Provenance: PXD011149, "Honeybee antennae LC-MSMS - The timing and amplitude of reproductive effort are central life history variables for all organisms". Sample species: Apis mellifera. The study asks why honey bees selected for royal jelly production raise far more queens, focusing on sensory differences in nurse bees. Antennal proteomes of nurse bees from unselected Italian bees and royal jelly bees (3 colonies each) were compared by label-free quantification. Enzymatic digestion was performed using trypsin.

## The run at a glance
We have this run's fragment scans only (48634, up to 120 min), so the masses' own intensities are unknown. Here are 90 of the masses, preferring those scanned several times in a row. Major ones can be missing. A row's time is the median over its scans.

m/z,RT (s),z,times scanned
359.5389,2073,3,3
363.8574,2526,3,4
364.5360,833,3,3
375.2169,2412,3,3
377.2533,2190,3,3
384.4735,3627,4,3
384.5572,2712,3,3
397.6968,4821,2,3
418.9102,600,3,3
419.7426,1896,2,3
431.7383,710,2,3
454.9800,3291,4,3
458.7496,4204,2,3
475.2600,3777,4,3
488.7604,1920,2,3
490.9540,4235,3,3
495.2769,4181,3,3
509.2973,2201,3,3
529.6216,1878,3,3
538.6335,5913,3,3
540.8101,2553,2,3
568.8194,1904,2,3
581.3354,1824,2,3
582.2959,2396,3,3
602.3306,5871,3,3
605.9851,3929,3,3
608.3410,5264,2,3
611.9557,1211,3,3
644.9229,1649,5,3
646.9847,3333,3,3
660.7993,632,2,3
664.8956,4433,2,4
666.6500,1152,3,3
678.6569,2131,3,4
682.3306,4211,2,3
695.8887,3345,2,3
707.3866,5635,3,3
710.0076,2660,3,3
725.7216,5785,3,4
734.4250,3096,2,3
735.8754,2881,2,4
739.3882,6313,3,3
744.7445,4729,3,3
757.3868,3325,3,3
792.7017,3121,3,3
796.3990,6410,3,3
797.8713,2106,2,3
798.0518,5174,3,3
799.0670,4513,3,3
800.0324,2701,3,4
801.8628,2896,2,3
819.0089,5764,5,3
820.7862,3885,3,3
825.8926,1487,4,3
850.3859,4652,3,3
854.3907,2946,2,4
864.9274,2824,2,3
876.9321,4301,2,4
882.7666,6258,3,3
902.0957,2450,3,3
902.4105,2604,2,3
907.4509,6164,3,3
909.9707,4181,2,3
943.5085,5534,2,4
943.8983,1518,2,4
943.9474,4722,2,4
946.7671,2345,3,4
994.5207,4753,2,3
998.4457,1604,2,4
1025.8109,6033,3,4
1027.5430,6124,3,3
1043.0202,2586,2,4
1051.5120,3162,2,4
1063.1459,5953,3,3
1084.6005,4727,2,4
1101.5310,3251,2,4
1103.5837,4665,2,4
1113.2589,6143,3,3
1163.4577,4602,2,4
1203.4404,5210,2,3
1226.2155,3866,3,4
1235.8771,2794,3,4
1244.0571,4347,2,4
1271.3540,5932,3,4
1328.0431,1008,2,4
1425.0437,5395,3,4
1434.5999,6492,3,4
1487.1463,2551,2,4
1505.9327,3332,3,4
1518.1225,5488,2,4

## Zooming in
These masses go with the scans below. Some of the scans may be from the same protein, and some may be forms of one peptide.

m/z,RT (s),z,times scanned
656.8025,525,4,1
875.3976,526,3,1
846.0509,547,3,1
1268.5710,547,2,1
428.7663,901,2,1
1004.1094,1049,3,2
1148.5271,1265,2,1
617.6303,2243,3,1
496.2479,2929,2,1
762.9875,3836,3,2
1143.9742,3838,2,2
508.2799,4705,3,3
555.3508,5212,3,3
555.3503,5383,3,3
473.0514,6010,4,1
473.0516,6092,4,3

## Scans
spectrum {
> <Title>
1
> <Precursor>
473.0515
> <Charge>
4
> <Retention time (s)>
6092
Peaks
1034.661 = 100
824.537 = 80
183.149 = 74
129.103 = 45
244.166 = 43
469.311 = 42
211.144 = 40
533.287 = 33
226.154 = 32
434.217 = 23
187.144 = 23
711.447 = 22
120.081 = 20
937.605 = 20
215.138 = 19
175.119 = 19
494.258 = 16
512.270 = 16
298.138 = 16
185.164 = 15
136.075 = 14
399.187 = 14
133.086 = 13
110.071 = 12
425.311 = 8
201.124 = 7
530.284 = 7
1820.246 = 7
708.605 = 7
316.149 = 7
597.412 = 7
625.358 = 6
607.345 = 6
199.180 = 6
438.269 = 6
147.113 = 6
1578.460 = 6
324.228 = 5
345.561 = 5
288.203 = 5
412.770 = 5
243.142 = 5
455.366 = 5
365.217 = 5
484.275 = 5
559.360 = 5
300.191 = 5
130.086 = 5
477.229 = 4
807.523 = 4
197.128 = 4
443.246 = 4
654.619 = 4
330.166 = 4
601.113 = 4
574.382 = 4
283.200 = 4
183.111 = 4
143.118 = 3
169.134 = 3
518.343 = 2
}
Putative IDs:
  LTLDSIVLPILNKPKPK, probability 99%
Protein: Heat shock 70 kDa protein 4 isoform X1 (LOC408706, A0A7M7R918)
Annotation: 129.103 [y1-H2O] | 130.086 [y1-NH3] | 147.113 [y1] | 183.111 [internal SI-H2O] | 183.149 [internal LP-CO] | 187.144 [a2] | 197.128 [b2-H2O] | 201.124 [internal SI] | 211.144 [internal LP] | 215.138 [b2] | 226.154 [y2-H2O] | 243.142 [internal NK] | 244.166 [y2] | 298.138 [internal LDS-H2O] | 300.191 [internal SIV] | 316.149 [internal LDS] | 324.228 [internal LPI] | 330.166 [internal TLD] | 345.561 [y9^3] | 412.770 [y7^2] | 438.269 [internal PILN] | 443.246 [b4] | 469.311 [y4] | 512.270 [b5-H2O] | 530.284 [b5] | 574.382 [y10^2] | 597.412 [y5] | 625.358 [b6-H2O] | 711.447 [y6] | 807.523 [y7-NH3] | 824.537 [y7] | 937.605 [y8] | 1034.661 [y9]

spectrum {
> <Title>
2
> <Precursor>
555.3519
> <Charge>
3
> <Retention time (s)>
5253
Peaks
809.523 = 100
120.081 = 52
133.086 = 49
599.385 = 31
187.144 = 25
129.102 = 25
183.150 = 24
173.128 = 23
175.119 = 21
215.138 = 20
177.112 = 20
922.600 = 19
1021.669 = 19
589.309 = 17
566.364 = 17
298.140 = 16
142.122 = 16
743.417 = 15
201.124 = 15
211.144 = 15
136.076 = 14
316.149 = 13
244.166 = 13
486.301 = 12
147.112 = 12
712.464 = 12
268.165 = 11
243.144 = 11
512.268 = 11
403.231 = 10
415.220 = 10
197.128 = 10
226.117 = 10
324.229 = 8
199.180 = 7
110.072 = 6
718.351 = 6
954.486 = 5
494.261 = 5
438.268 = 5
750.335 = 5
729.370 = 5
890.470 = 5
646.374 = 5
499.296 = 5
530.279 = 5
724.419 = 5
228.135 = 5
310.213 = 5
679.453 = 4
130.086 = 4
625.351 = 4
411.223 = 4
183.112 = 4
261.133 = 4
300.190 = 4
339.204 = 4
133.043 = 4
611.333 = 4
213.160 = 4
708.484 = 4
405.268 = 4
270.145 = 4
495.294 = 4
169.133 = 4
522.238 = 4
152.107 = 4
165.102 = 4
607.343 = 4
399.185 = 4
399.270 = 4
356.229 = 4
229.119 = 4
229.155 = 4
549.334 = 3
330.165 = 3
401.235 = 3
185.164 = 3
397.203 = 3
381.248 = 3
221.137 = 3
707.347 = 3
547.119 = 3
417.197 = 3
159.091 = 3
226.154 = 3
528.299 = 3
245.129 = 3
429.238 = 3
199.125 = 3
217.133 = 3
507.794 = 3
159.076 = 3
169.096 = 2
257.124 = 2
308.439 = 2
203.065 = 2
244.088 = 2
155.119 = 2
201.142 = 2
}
Against scan 1, this peptide measures about 225.14 Da lighter. Shared peaks include that scan's b2, b5, y1 and y2. Moved by the same mass: that scan's y6 to 486.301 (y4 here), y7 to 599.385 (y5 here), y8 to 712.464 (y6 here), y9 to 809.523 (y7 here).
Putative IDs:
  LTLDSIVLPILNKPK, probability 99%
Protein: Heat shock 70 kDa protein 4 isoform X1 (LOC408706, A0A7M7R918)
Annotation: 129.102 [y1-H2O] | 130.086 [y1-NH3] | 147.112 [y1] | 187.144 [a2] | 197.128 [b2-H2O] | 215.138 [b2] | 226.154 [y2-H2O] | 244.166 [y2] | 298.140 [internal LDS-H2O] | 300.190 [internal SIV] | 310.213 [b3-H2O] | 316.149 [internal LDS] | 324.229 [internal LPI] | 330.165 [internal TLD] | 356.229 [internal LNK] | 405.268 [y7^2] | 415.220 [internal DSIV] | 417.197 [internal TLDS] | 438.268 [internal PILN] | 486.301 [y4] | 512.268 [b5-H2O] | 530.279 [b5] | 566.364 [internal PILNK] | 599.385 [y5] | 625.351 [b6-H2O] | 712.464 [y6] | 724.419 [b7-H2O] | 809.523 [y7] | 922.600 [y8] | 1021.669 [y9]

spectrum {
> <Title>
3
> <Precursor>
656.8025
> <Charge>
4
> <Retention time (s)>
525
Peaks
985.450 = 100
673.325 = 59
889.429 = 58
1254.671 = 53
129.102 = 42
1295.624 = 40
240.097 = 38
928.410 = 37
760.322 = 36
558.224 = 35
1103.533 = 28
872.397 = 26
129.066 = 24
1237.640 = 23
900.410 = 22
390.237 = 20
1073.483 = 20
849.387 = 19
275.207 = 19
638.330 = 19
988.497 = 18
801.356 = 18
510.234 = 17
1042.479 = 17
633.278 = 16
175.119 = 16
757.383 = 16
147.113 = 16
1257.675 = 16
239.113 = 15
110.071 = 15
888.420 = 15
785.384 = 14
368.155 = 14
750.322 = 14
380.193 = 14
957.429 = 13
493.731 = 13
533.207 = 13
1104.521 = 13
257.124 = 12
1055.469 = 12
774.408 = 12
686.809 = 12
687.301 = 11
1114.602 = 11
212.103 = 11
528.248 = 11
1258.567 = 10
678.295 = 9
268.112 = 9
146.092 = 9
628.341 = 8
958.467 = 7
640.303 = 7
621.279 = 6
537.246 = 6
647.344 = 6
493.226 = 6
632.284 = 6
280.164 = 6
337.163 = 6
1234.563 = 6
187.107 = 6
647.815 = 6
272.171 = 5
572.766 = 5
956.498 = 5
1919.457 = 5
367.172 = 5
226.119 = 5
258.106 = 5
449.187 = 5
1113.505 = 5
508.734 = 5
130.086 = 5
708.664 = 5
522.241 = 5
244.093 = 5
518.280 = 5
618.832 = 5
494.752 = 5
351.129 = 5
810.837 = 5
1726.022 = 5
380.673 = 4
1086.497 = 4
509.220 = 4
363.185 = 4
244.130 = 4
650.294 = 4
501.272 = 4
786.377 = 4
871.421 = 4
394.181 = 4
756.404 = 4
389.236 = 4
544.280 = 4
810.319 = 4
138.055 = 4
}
Putative IDs:
  QQQQHQQQQNNMDVDQQQDKK, probability 99%
Protein: Heat shock 70 kDa protein 4 isoform X1 (LOC408706, A0A7M7R918)
Annotation: 110.071 [H immonium] | 129.102 [y1-H2O] | 130.086 [y1-NH3] | 147.113 [y1] | 187.107 [y3-NH3^2] | 239.113 [b2-H2O] | 240.097 [b2-NH3] | 257.124 [b2] | 275.207 [y2] | 367.172 [b3-H2O] | 368.155 [b3-NH3] | 380.673 [b6-H2O^2] | 390.237 [y3] | 394.181 [internal QQH] | 494.752 [y8^2] | 501.272 [y4-NH3] | 508.734 [b8-H2O^2] | 509.220 [b8-NH3^2] | 522.241 [internal QQQH] | 572.766 [b9-H2O^2] | 628.341 [y5-H2O] | 632.284 [b5-H2O] | 633.278 [b5-NH3] | 650.294 [b5] | 686.809 [b11-H2O^2] | 687.301 [b11-NH3^2] | 756.404 [y6-H2O] | 757.383 [y6-NH3] | 774.408 [y6] | 810.319 [b13-NH3^2] | 871.421 [y7-H2O] | 872.397 [y7-NH3] | 888.420 [b7-H2O] | 889.429 [y7] | 988.497 [y8] | 1086.497 [y9-NH3] | 1103.533 [y9] | 1234.563 [y10] | 1258.567 [b10-H2O]

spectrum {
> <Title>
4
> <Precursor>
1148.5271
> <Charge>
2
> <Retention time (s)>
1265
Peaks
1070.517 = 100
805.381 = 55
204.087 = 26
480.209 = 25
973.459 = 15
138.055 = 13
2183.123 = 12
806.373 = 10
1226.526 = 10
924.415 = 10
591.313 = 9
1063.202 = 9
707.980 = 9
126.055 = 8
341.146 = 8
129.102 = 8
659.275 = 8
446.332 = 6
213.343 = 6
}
Putative IDs:
  DKPDQEAQANEPPAPEVSMDK, probability 60%
Protein: Heat shock 70 kDa protein 4 isoform X1 (LOC408706, A0A7M7R918), if the peptide is right
Annotation: 129.102 [y1-H2O] | 341.146 [internal PDQ] | 480.209 [y4] | 591.313 [internal PPAPEV] | 805.381 [y7] | 973.459 [y9] | 1070.517 [y10] | 1226.526 [b11]

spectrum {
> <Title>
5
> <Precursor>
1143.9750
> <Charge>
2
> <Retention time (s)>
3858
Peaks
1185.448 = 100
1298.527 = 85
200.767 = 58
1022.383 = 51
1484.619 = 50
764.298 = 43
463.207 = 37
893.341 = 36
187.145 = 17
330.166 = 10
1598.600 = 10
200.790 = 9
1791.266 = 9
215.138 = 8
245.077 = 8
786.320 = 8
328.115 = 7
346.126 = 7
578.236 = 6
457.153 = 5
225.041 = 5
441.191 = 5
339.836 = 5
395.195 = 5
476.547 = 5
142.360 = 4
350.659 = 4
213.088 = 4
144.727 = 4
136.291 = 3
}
Putative IDs:
  TLDETENWLYEEGEDC(cam)QR, probability 99%
Protein: Heat shock 70 kDa protein 4 isoform X1 (LOC408706, A0A7M7R918)
Annotation: 187.145 [a2] | 215.138 [b2] | 245.077 [internal DE] | 328.115 [internal DET-H2O] | 330.166 [b3] | 346.126 [internal DET] | 463.207 [y3] | 578.236 [y4] | 764.298 [y6] | 786.320 [b7-NH3] | 893.341 [y7] | 1022.383 [y8] | 1185.448 [y9] | 1298.527 [y10] | 1484.619 [y11]

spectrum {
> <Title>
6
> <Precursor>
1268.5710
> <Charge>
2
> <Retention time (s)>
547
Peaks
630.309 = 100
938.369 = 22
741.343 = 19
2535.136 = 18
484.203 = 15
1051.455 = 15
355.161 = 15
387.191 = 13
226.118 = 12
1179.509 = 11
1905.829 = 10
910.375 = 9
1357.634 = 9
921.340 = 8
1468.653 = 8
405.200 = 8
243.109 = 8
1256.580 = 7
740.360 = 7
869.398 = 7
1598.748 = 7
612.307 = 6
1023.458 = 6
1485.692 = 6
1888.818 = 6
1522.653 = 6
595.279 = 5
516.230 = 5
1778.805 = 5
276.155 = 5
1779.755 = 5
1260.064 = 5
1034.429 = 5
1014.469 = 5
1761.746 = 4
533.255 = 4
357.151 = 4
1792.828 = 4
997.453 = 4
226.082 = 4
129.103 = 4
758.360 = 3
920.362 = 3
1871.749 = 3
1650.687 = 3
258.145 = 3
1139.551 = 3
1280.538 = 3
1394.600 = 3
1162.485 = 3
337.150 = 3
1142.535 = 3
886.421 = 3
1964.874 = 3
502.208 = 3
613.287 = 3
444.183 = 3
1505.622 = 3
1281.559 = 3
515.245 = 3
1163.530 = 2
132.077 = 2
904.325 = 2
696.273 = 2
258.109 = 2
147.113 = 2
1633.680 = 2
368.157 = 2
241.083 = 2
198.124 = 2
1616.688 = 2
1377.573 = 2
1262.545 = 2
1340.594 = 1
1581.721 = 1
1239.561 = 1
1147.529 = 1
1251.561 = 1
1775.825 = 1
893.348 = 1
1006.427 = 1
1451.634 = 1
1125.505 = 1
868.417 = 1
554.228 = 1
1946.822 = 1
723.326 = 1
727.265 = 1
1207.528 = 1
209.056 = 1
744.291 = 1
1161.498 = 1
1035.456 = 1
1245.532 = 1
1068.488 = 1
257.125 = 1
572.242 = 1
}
Putative IDs:
  NQNSQGDGHIQTNQQQQPQEEK, probability 99%
Protein: Heat shock 70 kDa protein 4 isoform X1 (LOC408706, A0A7M7R918)
Annotation: 129.103 [y1-H2O] | 147.113 [y1] | 198.124 [internal QP-CO] | 226.082 [b2-NH3] | 226.118 [internal QP] | 243.109 [b2] | 257.125 [internal QQ] | 258.109 [internal QE] | 258.145 [y2-H2O] | 276.155 [y2] | 337.150 [internal PQE-H2O] | 355.161 [internal PQE] | 357.151 [b3] | 387.191 [y3-H2O] | 405.200 [y3] | 444.183 [b4] | 484.203 [internal PQEE] | 515.245 [y4-H2O] | 516.230 [y4-NH3] | 533.255 [y4] | 554.228 [b5-H2O] | 572.242 [b5] | 612.307 [y5-H2O] | 613.287 [y5-NH3] | 630.309 [y5] | 727.265 [b7-NH3] | 740.360 [y6-H2O] | 741.343 [y6-NH3] | 744.291 [b7] | 758.360 [y6] | 868.417 [y14^2] | 869.398 [y7-NH3] | 886.421 [y7] | 910.375 [a9] | 920.362 [b9-H2O] | 921.340 [b9-NH3] | 938.369 [b9] | 997.453 [y8-NH3] | 1014.469 [y8] | 1023.458 [a10] | 1034.429 [b10-NH3] | 1051.455 [b10] | 1125.505 [y9-NH3] | 1142.535 [y9] | 1147.529 [y20^2] | 1161.498 [b11-H2O] | 1162.485 [b11-NH3] | 1179.509 [b11] | 1239.561 [y10-NH3] | 1256.580 [y10] | 1260.064 [precursor-NH3^2] | 1262.545 [b12-H2O] | 1280.538 [b12] | 1340.594 [y11-NH3] | 1357.634 [y11] | 1377.573 [b13-NH3] | 1394.600 [b13] | 1468.653 [y12-NH3] | 1485.692 [y12] | 1505.622 [b14-NH3] | 1522.653 [b14] | 1598.748 [y13] | 1633.680 [b15-NH3] | 1761.746 [b16-NH3] | 1775.825 [y15-NH3] | 1778.805 [b16] | 1792.828 [y15] | 1888.818 [b17-H2O] | 1964.874 [y17]

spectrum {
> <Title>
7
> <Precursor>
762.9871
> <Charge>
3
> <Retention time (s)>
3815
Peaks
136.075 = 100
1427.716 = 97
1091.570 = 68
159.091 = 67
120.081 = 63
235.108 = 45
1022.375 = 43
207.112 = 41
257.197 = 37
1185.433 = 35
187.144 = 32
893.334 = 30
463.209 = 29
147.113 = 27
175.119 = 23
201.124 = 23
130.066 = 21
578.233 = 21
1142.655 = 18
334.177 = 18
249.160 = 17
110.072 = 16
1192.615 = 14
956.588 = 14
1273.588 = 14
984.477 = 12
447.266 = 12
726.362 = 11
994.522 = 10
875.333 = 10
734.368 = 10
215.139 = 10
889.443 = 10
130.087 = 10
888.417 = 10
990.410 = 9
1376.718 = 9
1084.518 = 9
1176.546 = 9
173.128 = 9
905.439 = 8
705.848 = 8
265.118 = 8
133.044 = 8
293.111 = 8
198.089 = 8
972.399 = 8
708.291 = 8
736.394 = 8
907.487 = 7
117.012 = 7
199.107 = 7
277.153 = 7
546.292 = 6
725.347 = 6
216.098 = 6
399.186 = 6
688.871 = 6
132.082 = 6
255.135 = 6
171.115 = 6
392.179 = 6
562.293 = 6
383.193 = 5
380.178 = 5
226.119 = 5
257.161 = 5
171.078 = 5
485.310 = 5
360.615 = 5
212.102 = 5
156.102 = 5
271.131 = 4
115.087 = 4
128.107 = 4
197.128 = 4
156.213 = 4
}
Same neutral mass as scan 5, at another charge. Recurring here: that scan's b2, y3, y4, y7, y8 and y9.
Putative IDs:
  TLDETENWLYEEGEDC(cam)QR, probability 90%
Protein: Heat shock 70 kDa protein 4 isoform X1 (LOC408706, A0A7M7R918)
Annotation: 133.044 [C(cam) immonium] | 136.075 [Y immonium] | 159.091 [W immonium] | 175.119 [y1] | 187.144 [a2] | 197.128 [b2-H2O] | 215.139 [b2] | 463.209 [y3] | 578.233 [y4] | 875.333 [y7-H2O] | 893.334 [y7] | 972.399 [b8-NH3] | 1022.375 [y8] | 1185.433 [y9]

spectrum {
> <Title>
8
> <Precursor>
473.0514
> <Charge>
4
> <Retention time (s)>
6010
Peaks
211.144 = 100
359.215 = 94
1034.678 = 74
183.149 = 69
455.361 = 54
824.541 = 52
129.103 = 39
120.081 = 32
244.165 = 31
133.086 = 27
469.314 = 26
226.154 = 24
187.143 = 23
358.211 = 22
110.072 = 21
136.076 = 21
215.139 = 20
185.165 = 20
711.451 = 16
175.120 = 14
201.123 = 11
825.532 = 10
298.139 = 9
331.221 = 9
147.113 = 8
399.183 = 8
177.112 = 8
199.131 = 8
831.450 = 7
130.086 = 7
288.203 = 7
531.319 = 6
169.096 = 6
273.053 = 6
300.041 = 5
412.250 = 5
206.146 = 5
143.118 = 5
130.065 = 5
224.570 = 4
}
The same precursor as scan 1. The peaks in common include scan 1's b2, y1, y2, y4, y6, y7 and y9.
Putative IDs:
  LTLDSIVLPILNKPKPK, probability 90%
Protein: Heat shock 70 kDa protein 4 isoform X1 (LOC408706, A0A7M7R918)
Annotation: 129.103 [y1-H2O] | 130.086 [y1-NH3] | 147.113 [y1] | 187.143 [a2] | 215.139 [b2] | 226.154 [y2-H2O] | 244.165 [y2] | 469.314 [y4] | 711.451 [y6] | 824.541 [y7] | 1034.678 [y9]

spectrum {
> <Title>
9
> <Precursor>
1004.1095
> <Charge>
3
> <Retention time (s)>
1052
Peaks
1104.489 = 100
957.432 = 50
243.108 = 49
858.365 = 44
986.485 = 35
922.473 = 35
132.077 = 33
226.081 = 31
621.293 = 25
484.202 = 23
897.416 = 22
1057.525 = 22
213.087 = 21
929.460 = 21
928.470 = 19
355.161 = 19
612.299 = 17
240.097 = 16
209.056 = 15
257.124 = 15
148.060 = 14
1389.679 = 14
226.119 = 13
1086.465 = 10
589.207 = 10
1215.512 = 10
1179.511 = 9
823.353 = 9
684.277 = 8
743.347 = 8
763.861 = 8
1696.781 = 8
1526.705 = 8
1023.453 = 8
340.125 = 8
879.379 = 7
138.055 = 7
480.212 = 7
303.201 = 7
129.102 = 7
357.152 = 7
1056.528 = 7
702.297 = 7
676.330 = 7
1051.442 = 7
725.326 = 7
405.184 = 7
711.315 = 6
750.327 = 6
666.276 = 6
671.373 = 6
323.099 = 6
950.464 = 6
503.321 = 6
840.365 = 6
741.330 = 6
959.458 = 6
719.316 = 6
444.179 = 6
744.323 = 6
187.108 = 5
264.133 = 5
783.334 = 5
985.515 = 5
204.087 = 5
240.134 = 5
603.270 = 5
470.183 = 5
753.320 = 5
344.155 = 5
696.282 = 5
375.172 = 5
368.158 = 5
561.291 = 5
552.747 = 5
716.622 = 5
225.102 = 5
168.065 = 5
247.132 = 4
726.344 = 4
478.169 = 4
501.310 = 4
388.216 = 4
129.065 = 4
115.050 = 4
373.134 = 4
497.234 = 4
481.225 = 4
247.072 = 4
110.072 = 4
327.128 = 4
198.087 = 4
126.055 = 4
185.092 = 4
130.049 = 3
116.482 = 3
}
Relative to scan 6, this peptide measures about 474.18 Da heavier. The peaks in common include scan 6's b2, b3, b4, b10 and b11. Shifted by that mass: that scan's y1 to 621.293 (y5 here), y2 to 750.327 (y6 here), y3 to 879.379 (y7 here), y5 to 1104.489 (y9 here).
Putative IDs:
  NQNSQGDGHIQTNQQQQPQEEKMDVE, probability 90%
Protein: Heat shock 70 kDa protein 4 isoform X1 (LOC408706, A0A7M7R918)
Annotation: 110.072 [H immonium] | 130.049 [y1-H2O] | 148.060 [y1] | 225.102 [b2-H2O] | 226.081 [b2-NH3] | 243.108 [b2] | 247.132 [y2] | 340.125 [b3-NH3] | 344.155 [internal QTN] | 355.161 [internal PQE] | 357.152 [b3] | 375.172 [internal KMD] | 444.179 [b4] | 484.202 [internal PQEE] | 552.747 [y9^2] | 603.270 [y5-H2O] | 612.299 [internal PQEEK] | 621.293 [y5] | 750.327 [y6] | 753.320 [b14-NH3^2] | 879.379 [y7] | 1023.453 [a10] | 1051.442 [b10] | 1086.465 [y9-H2O] | 1104.489 [y9] | 1179.511 [b11] | 1215.512 [y10-NH3]

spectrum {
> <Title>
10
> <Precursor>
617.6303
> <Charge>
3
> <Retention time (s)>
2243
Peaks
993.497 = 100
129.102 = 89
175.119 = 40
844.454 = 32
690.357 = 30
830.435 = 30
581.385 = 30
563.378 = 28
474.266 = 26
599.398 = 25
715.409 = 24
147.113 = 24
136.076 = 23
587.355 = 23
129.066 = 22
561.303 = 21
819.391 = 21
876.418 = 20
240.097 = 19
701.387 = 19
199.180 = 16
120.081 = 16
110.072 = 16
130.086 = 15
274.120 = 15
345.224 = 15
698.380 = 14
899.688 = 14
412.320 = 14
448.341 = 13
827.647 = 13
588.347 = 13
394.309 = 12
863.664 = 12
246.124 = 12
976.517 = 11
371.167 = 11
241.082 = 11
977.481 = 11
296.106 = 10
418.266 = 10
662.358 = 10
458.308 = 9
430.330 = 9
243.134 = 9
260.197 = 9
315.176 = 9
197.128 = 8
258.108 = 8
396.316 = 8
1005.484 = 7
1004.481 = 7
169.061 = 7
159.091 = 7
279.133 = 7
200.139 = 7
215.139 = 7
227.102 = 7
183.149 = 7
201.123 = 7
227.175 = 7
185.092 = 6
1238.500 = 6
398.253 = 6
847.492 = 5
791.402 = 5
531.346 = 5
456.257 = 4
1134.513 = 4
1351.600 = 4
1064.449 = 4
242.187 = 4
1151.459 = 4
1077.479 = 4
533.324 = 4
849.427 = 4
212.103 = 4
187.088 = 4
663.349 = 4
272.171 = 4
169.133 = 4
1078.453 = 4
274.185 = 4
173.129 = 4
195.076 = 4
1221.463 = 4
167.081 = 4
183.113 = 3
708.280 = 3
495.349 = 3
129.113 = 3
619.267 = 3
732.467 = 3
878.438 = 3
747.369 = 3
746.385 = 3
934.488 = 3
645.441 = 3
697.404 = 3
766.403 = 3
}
Putative IDs:
  ILSWLSSSDDKNDENK, probability 90%
Protein: Heat shock 70 kDa protein 4 isoform X1 (LOC408706, A0A7M7R918)
Annotation: 129.102 [y1-H2O] | 130.086 [y1-NH3] | 147.113 [y1] | 159.091 [W immonium] | 187.088 [y3-NH3^2] | 199.180 [a2] | 227.175 [b2] | 619.267 [y5] | 747.369 [y6] | 1064.449 [y9] | 1238.500 [y11] | 1351.600 [y12]

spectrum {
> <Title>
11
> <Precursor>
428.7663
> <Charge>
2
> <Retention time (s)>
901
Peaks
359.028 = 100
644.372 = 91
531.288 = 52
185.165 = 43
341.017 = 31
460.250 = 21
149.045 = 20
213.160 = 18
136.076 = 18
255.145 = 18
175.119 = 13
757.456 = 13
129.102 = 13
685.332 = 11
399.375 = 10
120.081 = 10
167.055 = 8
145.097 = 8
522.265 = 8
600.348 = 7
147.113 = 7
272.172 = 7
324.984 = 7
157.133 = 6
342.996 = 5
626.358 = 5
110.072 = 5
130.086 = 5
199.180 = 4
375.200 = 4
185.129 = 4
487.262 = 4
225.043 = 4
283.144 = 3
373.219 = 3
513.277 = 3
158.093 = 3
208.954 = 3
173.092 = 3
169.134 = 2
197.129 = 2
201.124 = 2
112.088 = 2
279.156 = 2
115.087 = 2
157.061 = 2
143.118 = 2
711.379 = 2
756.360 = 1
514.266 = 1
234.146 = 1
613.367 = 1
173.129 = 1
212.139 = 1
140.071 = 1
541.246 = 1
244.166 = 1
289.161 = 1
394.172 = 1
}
Putative IDs:
  VLLASTPR, probability 99%
Protein: Heat shock 70 kDa protein 4 isoform X1 (LOC408706, A0A7M7R918)
Annotation: 112.088 [R-NH3 immonium] | 157.133 [internal LA-CO] | 158.093 [y1-NH3] | 175.119 [y1] | 185.129 [internal LA] | 185.165 [a2] | 213.160 [b2] | 255.145 [y2-NH3] | 272.172 [y2] | 373.219 [y3] | 460.250 [y4] | 513.277 [y5-H2O] | 514.266 [y5-NH3] | 531.288 [y5] | 626.358 [y6-H2O] | 644.372 [y6] | 757.456 [y7]

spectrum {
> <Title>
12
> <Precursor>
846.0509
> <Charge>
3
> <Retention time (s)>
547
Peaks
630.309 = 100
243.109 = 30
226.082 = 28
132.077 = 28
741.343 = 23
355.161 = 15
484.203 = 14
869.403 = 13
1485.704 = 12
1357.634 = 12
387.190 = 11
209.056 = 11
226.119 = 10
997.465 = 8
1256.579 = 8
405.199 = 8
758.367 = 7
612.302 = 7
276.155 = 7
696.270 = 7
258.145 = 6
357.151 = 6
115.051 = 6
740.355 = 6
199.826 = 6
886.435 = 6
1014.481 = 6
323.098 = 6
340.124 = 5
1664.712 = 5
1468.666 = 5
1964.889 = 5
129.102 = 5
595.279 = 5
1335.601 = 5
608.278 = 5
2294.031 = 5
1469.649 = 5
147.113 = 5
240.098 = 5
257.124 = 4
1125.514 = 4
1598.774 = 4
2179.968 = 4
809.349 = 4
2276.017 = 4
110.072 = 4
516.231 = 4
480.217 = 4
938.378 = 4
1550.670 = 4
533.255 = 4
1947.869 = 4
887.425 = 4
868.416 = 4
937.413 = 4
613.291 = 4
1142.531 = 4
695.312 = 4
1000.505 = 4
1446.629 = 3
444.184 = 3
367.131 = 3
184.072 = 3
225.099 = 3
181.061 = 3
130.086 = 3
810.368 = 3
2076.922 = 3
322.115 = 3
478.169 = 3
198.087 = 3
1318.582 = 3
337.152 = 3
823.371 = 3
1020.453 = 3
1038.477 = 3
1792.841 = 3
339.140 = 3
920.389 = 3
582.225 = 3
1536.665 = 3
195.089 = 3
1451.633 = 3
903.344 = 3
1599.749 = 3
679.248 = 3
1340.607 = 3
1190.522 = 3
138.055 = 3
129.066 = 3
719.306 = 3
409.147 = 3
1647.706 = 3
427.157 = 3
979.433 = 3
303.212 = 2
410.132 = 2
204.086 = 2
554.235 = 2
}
The same neutral mass as scan 6, at another charge and at about the same time. The peaks in common include scan 6's y9, y10, y11, y12, y13, y14^2, y15 and y17.
Putative IDs:
  NQNSQGDGHIQTNQQQQPQEEK, probability 99%
Protein: Heat shock 70 kDa protein 4 isoform X1 (LOC408706, A0A7M7R918)
Annotation: 110.072 [H immonium] | 129.102 [y1-H2O] | 130.086 [y1-NH3] | 147.113 [y1] | 195.089 [internal GH] | 225.099 [b2-H2O] | 226.082 [b2-NH3] | 226.119 [internal QP] | 243.109 [b2] | 257.124 [internal QQ] | 258.145 [y2-H2O] | 276.155 [y2] | 337.152 [internal PQE-H2O] | 339.140 [b3-H2O] | 340.124 [b3-NH3] | 355.161 [internal PQE] | 357.151 [b3] | 387.190 [y3-H2O] | 405.199 [y3] | 427.157 [b4-NH3] | 444.184 [b4] | 484.203 [internal PQEE] | 516.231 [y4-NH3] | 533.255 [y4] | 554.235 [b5-H2O] | 612.302 [y5-H2O] | 613.291 [y5-NH3] | 630.309 [y5] | 740.355 [y6-H2O] | 741.343 [y6-NH3] | 758.367 [y6] | 868.416 [y14^2] | 869.403 [y7-NH3] | 886.435 [y7] | 938.378 [b9] | 997.465 [y8-NH3] | 1014.481 [y8] | 1038.477 [y18-NH3^2] | 1125.514 [y9-NH3] | 1142.531 [y9] | 1256.579 [y10] | 1340.607 [y11-NH3] | 1357.634 [y11] | 1468.666 [y12-NH3] | 1485.704 [y12] | 1598.774 [y13] | 1792.841 [y15] | 1947.869 [y17-NH3] | 1964.889 [y17] | 2179.968 [y19] | 2276.017 [y20-H2O] | 2294.031 [y20]

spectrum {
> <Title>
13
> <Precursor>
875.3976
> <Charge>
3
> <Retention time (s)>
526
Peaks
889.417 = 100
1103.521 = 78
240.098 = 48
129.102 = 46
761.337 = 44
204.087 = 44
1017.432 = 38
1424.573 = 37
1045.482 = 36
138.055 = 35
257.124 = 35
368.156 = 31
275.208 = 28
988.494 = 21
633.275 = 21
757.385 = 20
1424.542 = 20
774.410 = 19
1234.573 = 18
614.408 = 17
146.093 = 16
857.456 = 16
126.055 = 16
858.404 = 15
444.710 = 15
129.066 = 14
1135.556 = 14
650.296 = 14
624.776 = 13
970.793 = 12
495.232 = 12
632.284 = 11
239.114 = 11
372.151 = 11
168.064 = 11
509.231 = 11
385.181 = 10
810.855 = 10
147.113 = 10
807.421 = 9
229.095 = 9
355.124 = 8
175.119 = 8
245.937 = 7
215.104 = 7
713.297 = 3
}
The same neutral mass as scan 3, in a different charge state and at about the same time. Shared peaks include that scan's b2, b5, y1, y2, y6, y8, y9 and y10.
Putative IDs:
  QQQQHQQQQNNMDVDQQQDKK, probability 90%
Protein: Heat shock 70 kDa protein 4 isoform X1 (LOC408706, A0A7M7R918)
Annotation: 129.102 [y1-H2O] | 147.113 [y1] | 215.104 [internal DV] | 229.095 [internal NN] | 239.114 [b2-H2O] | 240.098 [b2-NH3] | 257.124 [b2] | 275.208 [y2] | 368.156 [b3-NH3] | 372.151 [internal DQQ] | 385.181 [b3] | 444.710 [b7-H2O^2] | 495.232 [b4-H2O] | 509.231 [b8-NH3^2] | 632.284 [b5-H2O] | 633.275 [b5-NH3] | 650.296 [b5] | 757.385 [y6-NH3] | 761.337 [b12^2] | 774.410 [y6] | 988.494 [y8] | 1017.432 [b8-NH3] | 1103.521 [y9] | 1234.573 [y10]

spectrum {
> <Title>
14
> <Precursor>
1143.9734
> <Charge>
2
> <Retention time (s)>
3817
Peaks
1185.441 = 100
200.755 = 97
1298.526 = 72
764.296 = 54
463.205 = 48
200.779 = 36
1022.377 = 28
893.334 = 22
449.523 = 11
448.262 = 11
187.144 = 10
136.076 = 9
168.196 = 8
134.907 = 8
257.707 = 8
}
The same precursor as scan 5. Recurring here: that scan's y3, y6, y7, y8, y9 and y10.
Putative IDs:
  TLDETENWLYEEGEDC(cam)QR, probability 90%
Protein: Heat shock 70 kDa protein 4 isoform X1 (LOC408706, A0A7M7R918)
Annotation: 136.076 [Y immonium] | 187.144 [a2] | 463.205 [y3] | 764.296 [y6] | 893.334 [y7] | 1022.377 [y8] | 1185.441 [y9] | 1298.526 [y10]

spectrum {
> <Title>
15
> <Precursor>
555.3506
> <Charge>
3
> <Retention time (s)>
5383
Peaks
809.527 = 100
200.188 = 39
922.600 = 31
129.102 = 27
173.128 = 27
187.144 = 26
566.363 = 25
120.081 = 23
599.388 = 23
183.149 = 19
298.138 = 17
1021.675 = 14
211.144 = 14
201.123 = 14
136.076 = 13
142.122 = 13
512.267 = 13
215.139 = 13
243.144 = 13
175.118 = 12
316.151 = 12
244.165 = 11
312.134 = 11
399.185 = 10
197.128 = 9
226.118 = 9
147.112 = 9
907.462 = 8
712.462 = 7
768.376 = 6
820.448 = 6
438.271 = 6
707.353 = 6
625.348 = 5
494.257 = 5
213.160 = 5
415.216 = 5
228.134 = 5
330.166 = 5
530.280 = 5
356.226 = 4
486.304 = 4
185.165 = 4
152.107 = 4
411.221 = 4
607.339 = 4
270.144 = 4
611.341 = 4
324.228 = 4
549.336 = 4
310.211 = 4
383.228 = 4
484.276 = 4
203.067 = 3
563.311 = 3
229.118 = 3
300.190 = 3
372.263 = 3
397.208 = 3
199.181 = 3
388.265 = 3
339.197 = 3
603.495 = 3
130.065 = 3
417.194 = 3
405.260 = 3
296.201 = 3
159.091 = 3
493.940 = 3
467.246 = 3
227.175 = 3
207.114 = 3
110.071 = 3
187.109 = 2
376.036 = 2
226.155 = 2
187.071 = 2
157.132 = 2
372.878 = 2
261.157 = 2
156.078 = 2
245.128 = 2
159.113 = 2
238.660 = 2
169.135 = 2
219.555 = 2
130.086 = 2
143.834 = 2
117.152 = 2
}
The same precursor as scan 2, but 2 min later. The peaks in common include scan 2's y2, y4, y5, y6, y7, y7^2, y8 and y9.
Putative IDs:
  LTLDSIVLPILNKPK, probability 99%
Protein: Heat shock 70 kDa protein 4 isoform X1 (LOC408706, A0A7M7R918)
Annotation: 129.102 [y1-H2O] | 130.086 [y1-NH3] | 147.112 [y1] | 187.144 [a2] | 197.128 [b2-H2O] | 215.139 [b2] | 226.155 [y2-H2O] | 244.165 [y2] | 298.138 [internal LDS-H2O] | 300.190 [internal SIV] | 310.211 [b3-H2O] | 316.151 [internal LDS] | 324.228 [internal LPI] | 330.166 [internal TLD] | 356.226 [internal LNK] | 372.263 [y3] | 405.260 [y7^2] | 415.216 [internal DSIV] | 417.194 [internal TLDS] | 438.271 [internal PILN] | 486.304 [y4] | 512.267 [b5-H2O] | 530.280 [b5] | 549.336 [precursor-H2O^3] | 566.363 [internal PILNK] | 599.388 [y5] | 625.348 [b6-H2O] | 712.462 [y6] | 809.527 [y7] | 922.600 [y8] | 1021.675 [y9]

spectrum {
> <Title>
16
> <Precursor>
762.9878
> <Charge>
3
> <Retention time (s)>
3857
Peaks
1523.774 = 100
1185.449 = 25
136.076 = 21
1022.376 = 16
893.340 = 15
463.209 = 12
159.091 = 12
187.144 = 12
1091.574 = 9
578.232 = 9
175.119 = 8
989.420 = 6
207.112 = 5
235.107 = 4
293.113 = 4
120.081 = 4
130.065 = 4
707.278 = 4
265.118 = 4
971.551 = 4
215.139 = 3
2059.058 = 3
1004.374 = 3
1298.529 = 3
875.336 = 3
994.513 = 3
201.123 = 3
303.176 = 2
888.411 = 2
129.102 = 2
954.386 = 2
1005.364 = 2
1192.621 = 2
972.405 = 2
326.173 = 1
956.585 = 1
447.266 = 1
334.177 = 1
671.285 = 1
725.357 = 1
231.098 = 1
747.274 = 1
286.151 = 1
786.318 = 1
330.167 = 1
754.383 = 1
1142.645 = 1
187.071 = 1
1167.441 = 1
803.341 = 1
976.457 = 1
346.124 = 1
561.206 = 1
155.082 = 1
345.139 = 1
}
Same precursor as scan 7. The peaks in common include scan 7's b2, y1, y3, y4, y7, y8 and y9.
Putative IDs:
  TLDETENWLYEEGEDC(cam)QR, probability 99%
Protein: Heat shock 70 kDa protein 4 isoform X1 (LOC408706, A0A7M7R918)
Annotation: 136.076 [Y immonium] | 159.091 [W immonium] | 175.119 [y1] | 187.071 [internal EG] | 187.144 [a2] | 215.139 [b2] | 231.098 [internal ET] | 265.118 [internal YE-CO] | 286.151 [y2-NH3] | 293.113 [internal YE] | 303.176 [y2] | 330.167 [b3] | 345.139 [y5-H2O^2] | 346.124 [internal DET] | 463.209 [y3] | 561.206 [y4-NH3] | 578.232 [y4] | 671.285 [b6-H2O] | 707.278 [y5] | 747.274 [y6-NH3] | 786.318 [b7-NH3] | 803.341 [b7] | 875.336 [y7-H2O] | 893.340 [y7] | 989.420 [b8] | 1004.374 [y8-H2O] | 1005.364 [y8-NH3] | 1022.376 [y8] | 1167.441 [y9-H2O] | 1185.449 [y9] | 1298.529 [y10]

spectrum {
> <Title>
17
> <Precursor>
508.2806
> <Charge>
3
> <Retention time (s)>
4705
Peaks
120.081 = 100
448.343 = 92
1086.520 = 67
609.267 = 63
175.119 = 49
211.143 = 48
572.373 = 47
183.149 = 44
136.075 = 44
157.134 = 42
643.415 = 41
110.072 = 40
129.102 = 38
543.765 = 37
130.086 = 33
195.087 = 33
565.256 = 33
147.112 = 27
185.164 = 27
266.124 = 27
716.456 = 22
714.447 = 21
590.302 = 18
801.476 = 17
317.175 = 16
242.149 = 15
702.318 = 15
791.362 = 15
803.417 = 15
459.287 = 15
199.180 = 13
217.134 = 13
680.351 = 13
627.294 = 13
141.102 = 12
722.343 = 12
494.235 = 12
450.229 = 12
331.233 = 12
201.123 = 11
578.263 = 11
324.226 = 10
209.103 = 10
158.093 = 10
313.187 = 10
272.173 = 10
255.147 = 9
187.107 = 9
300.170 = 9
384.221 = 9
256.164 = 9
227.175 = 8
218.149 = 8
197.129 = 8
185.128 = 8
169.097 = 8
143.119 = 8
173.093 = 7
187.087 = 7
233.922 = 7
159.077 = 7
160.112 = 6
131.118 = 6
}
Putative IDs:
  GHALDDLSAALQLAK, probability 99%
Protein: Heat shock 70 kDa protein 4 isoform X1 (LOC408706, A0A7M7R918)
Annotation: 110.072 [H immonium] | 129.102 [y1-H2O] | 130.086 [y1-NH3] | 147.112 [y1] | 195.087 [b2] | 201.123 [y2-NH3] | 218.149 [y2] | 256.164 [internal AAL] | 266.124 [b3] | 313.187 [internal ALQ] | 331.233 [y3] | 384.221 [internal AALQ] | 459.287 [y4] | 494.235 [b5] | 572.373 [y5] | 609.267 [b6] | 643.415 [y6] | 680.351 [b14-NH3^2] | 714.447 [y7] | 722.343 [b7] | 791.362 [b8-H2O] | 801.476 [y8]

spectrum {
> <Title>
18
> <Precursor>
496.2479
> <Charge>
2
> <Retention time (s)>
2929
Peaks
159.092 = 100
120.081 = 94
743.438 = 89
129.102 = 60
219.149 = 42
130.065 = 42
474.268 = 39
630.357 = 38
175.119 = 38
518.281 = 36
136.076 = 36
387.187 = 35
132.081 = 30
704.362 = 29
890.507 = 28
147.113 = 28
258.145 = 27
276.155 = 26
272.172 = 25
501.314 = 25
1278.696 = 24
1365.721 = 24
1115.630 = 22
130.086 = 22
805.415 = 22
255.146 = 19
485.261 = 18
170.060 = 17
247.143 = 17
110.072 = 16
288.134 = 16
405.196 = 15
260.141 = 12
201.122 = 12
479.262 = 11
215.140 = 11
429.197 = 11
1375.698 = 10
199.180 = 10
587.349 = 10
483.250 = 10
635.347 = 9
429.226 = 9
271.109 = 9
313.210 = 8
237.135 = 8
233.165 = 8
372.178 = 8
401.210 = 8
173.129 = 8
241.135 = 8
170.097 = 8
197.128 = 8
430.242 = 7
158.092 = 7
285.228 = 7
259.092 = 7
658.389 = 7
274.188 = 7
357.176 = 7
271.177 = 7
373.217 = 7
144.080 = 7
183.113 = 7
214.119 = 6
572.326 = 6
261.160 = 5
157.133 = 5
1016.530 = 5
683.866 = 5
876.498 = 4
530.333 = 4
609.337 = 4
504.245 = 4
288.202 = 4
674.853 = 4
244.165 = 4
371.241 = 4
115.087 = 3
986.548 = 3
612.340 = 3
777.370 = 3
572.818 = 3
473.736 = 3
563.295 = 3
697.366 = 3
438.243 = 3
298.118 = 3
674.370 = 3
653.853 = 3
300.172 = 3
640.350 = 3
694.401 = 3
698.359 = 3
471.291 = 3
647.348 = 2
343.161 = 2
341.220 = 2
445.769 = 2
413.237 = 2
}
Putative IDs:
  WTWLEEK, probability 99%
Protein: Heat shock 70 kDa protein 4 isoform X1 (LOC408706, A0A7M7R918)
Annotation: 129.102 [y1-H2O] | 130.086 [y1-NH3] | 147.113 [y1] | 159.092 [W immonium] | 258.145 [y2-H2O] | 260.141 [a2] | 276.155 [y2] | 288.134 [b2] | 372.178 [internal LEE] | 387.187 [y3-H2O] | 405.196 [y3] | 518.281 [y4] | 704.362 [y5] | 805.415 [y6]
Another precursor seems to contribute: IAFALAEVR/2 at m/z 495.29, with 175.119 [y1] | 274.188 [y2] | 474.268 [y4] | 587.349 [y5] | 658.389 [y6] | 876.498 [y8]

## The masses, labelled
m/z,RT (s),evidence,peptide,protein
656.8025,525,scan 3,QQQQHQQQQNNMDVDQQQDKK,Heat shock 70 kDa protein 4 isoform X1 (A0A7M7R918)
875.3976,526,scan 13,QQQQHQQQQNNMDVDQQQDKK,Heat shock 70 kDa protein 4 isoform X1 (A0A7M7R918)
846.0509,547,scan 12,NQNSQGDGHIQTNQQQQPQEEK,Heat shock 70 kDa protein 4 isoform X1 (A0A7M7R918)
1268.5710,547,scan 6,NQNSQGDGHIQTNQQQQPQEEK,Heat shock 70 kDa protein 4 isoform X1 (A0A7M7R918)
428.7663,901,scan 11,VLLASTPR,Heat shock 70 kDa protein 4 isoform X1 (A0A7M7R918)
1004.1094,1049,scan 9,NQNSQGDGHIQTNQQQQPQEEKMDVE,Heat shock 70 kDa protein 4 isoform X1 (A0A7M7R918)
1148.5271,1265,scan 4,DKPDQEAQANEPPAPEVSMDK (uncertain),"Heat shock 70 kDa protein 4 isoform X1 (A0A7M7R918), if the peptide is right"
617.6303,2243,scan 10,ILSWLSSSDDKNDENK,Heat shock 70 kDa protein 4 isoform X1 (A0A7M7R918)
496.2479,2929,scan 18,WTWLEEK,Heat shock 70 kDa protein 4 isoform X1 (A0A7M7R918)
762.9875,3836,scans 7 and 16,TLDETENWLYEEGEDC(cam)QR,Heat shock 70 kDa protein 4 isoform X1 (A0A7M7R918)
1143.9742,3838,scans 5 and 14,TLDETENWLYEEGEDC(cam)QR,Heat shock 70 kDa protein 4 isoform X1 (A0A7M7R918)
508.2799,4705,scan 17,GHALDDLSAALQLAK,Heat shock 70 kDa protein 4 isoform X1 (A0A7M7R918)
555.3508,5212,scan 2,LTLDSIVLPILNKPK,Heat shock 70 kDa protein 4 isoform X1 (A0A7M7R918)
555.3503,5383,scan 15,LTLDSIVLPILNKPK,Heat shock 70 kDa protein 4 isoform X1 (A0A7M7R918)
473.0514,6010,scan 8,LTLDSIVLPILNKPKPK,Heat shock 70 kDa protein 4 isoform X1 (A0A7M7R918)
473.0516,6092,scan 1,LTLDSIVLPILNKPKPK,Heat shock 70 kDa protein 4 isoform X1 (A0A7M7R918)

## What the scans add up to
- Scans 1, 2, 3, 5, 6, 7, 8, 9, 10, 11, 12, 13, 14, 15, 16, 17 and 18: 10 peptides of Heat shock 70 kDa protein 4 isoform X1 (LOC408706, A0A7M7R918). These scans cover residues 515-535, 581-596, 681-698, 726-740, 775-781, 783-790, 806-822 and 842-867 of its 867 residues. Scan 4 may belong here too.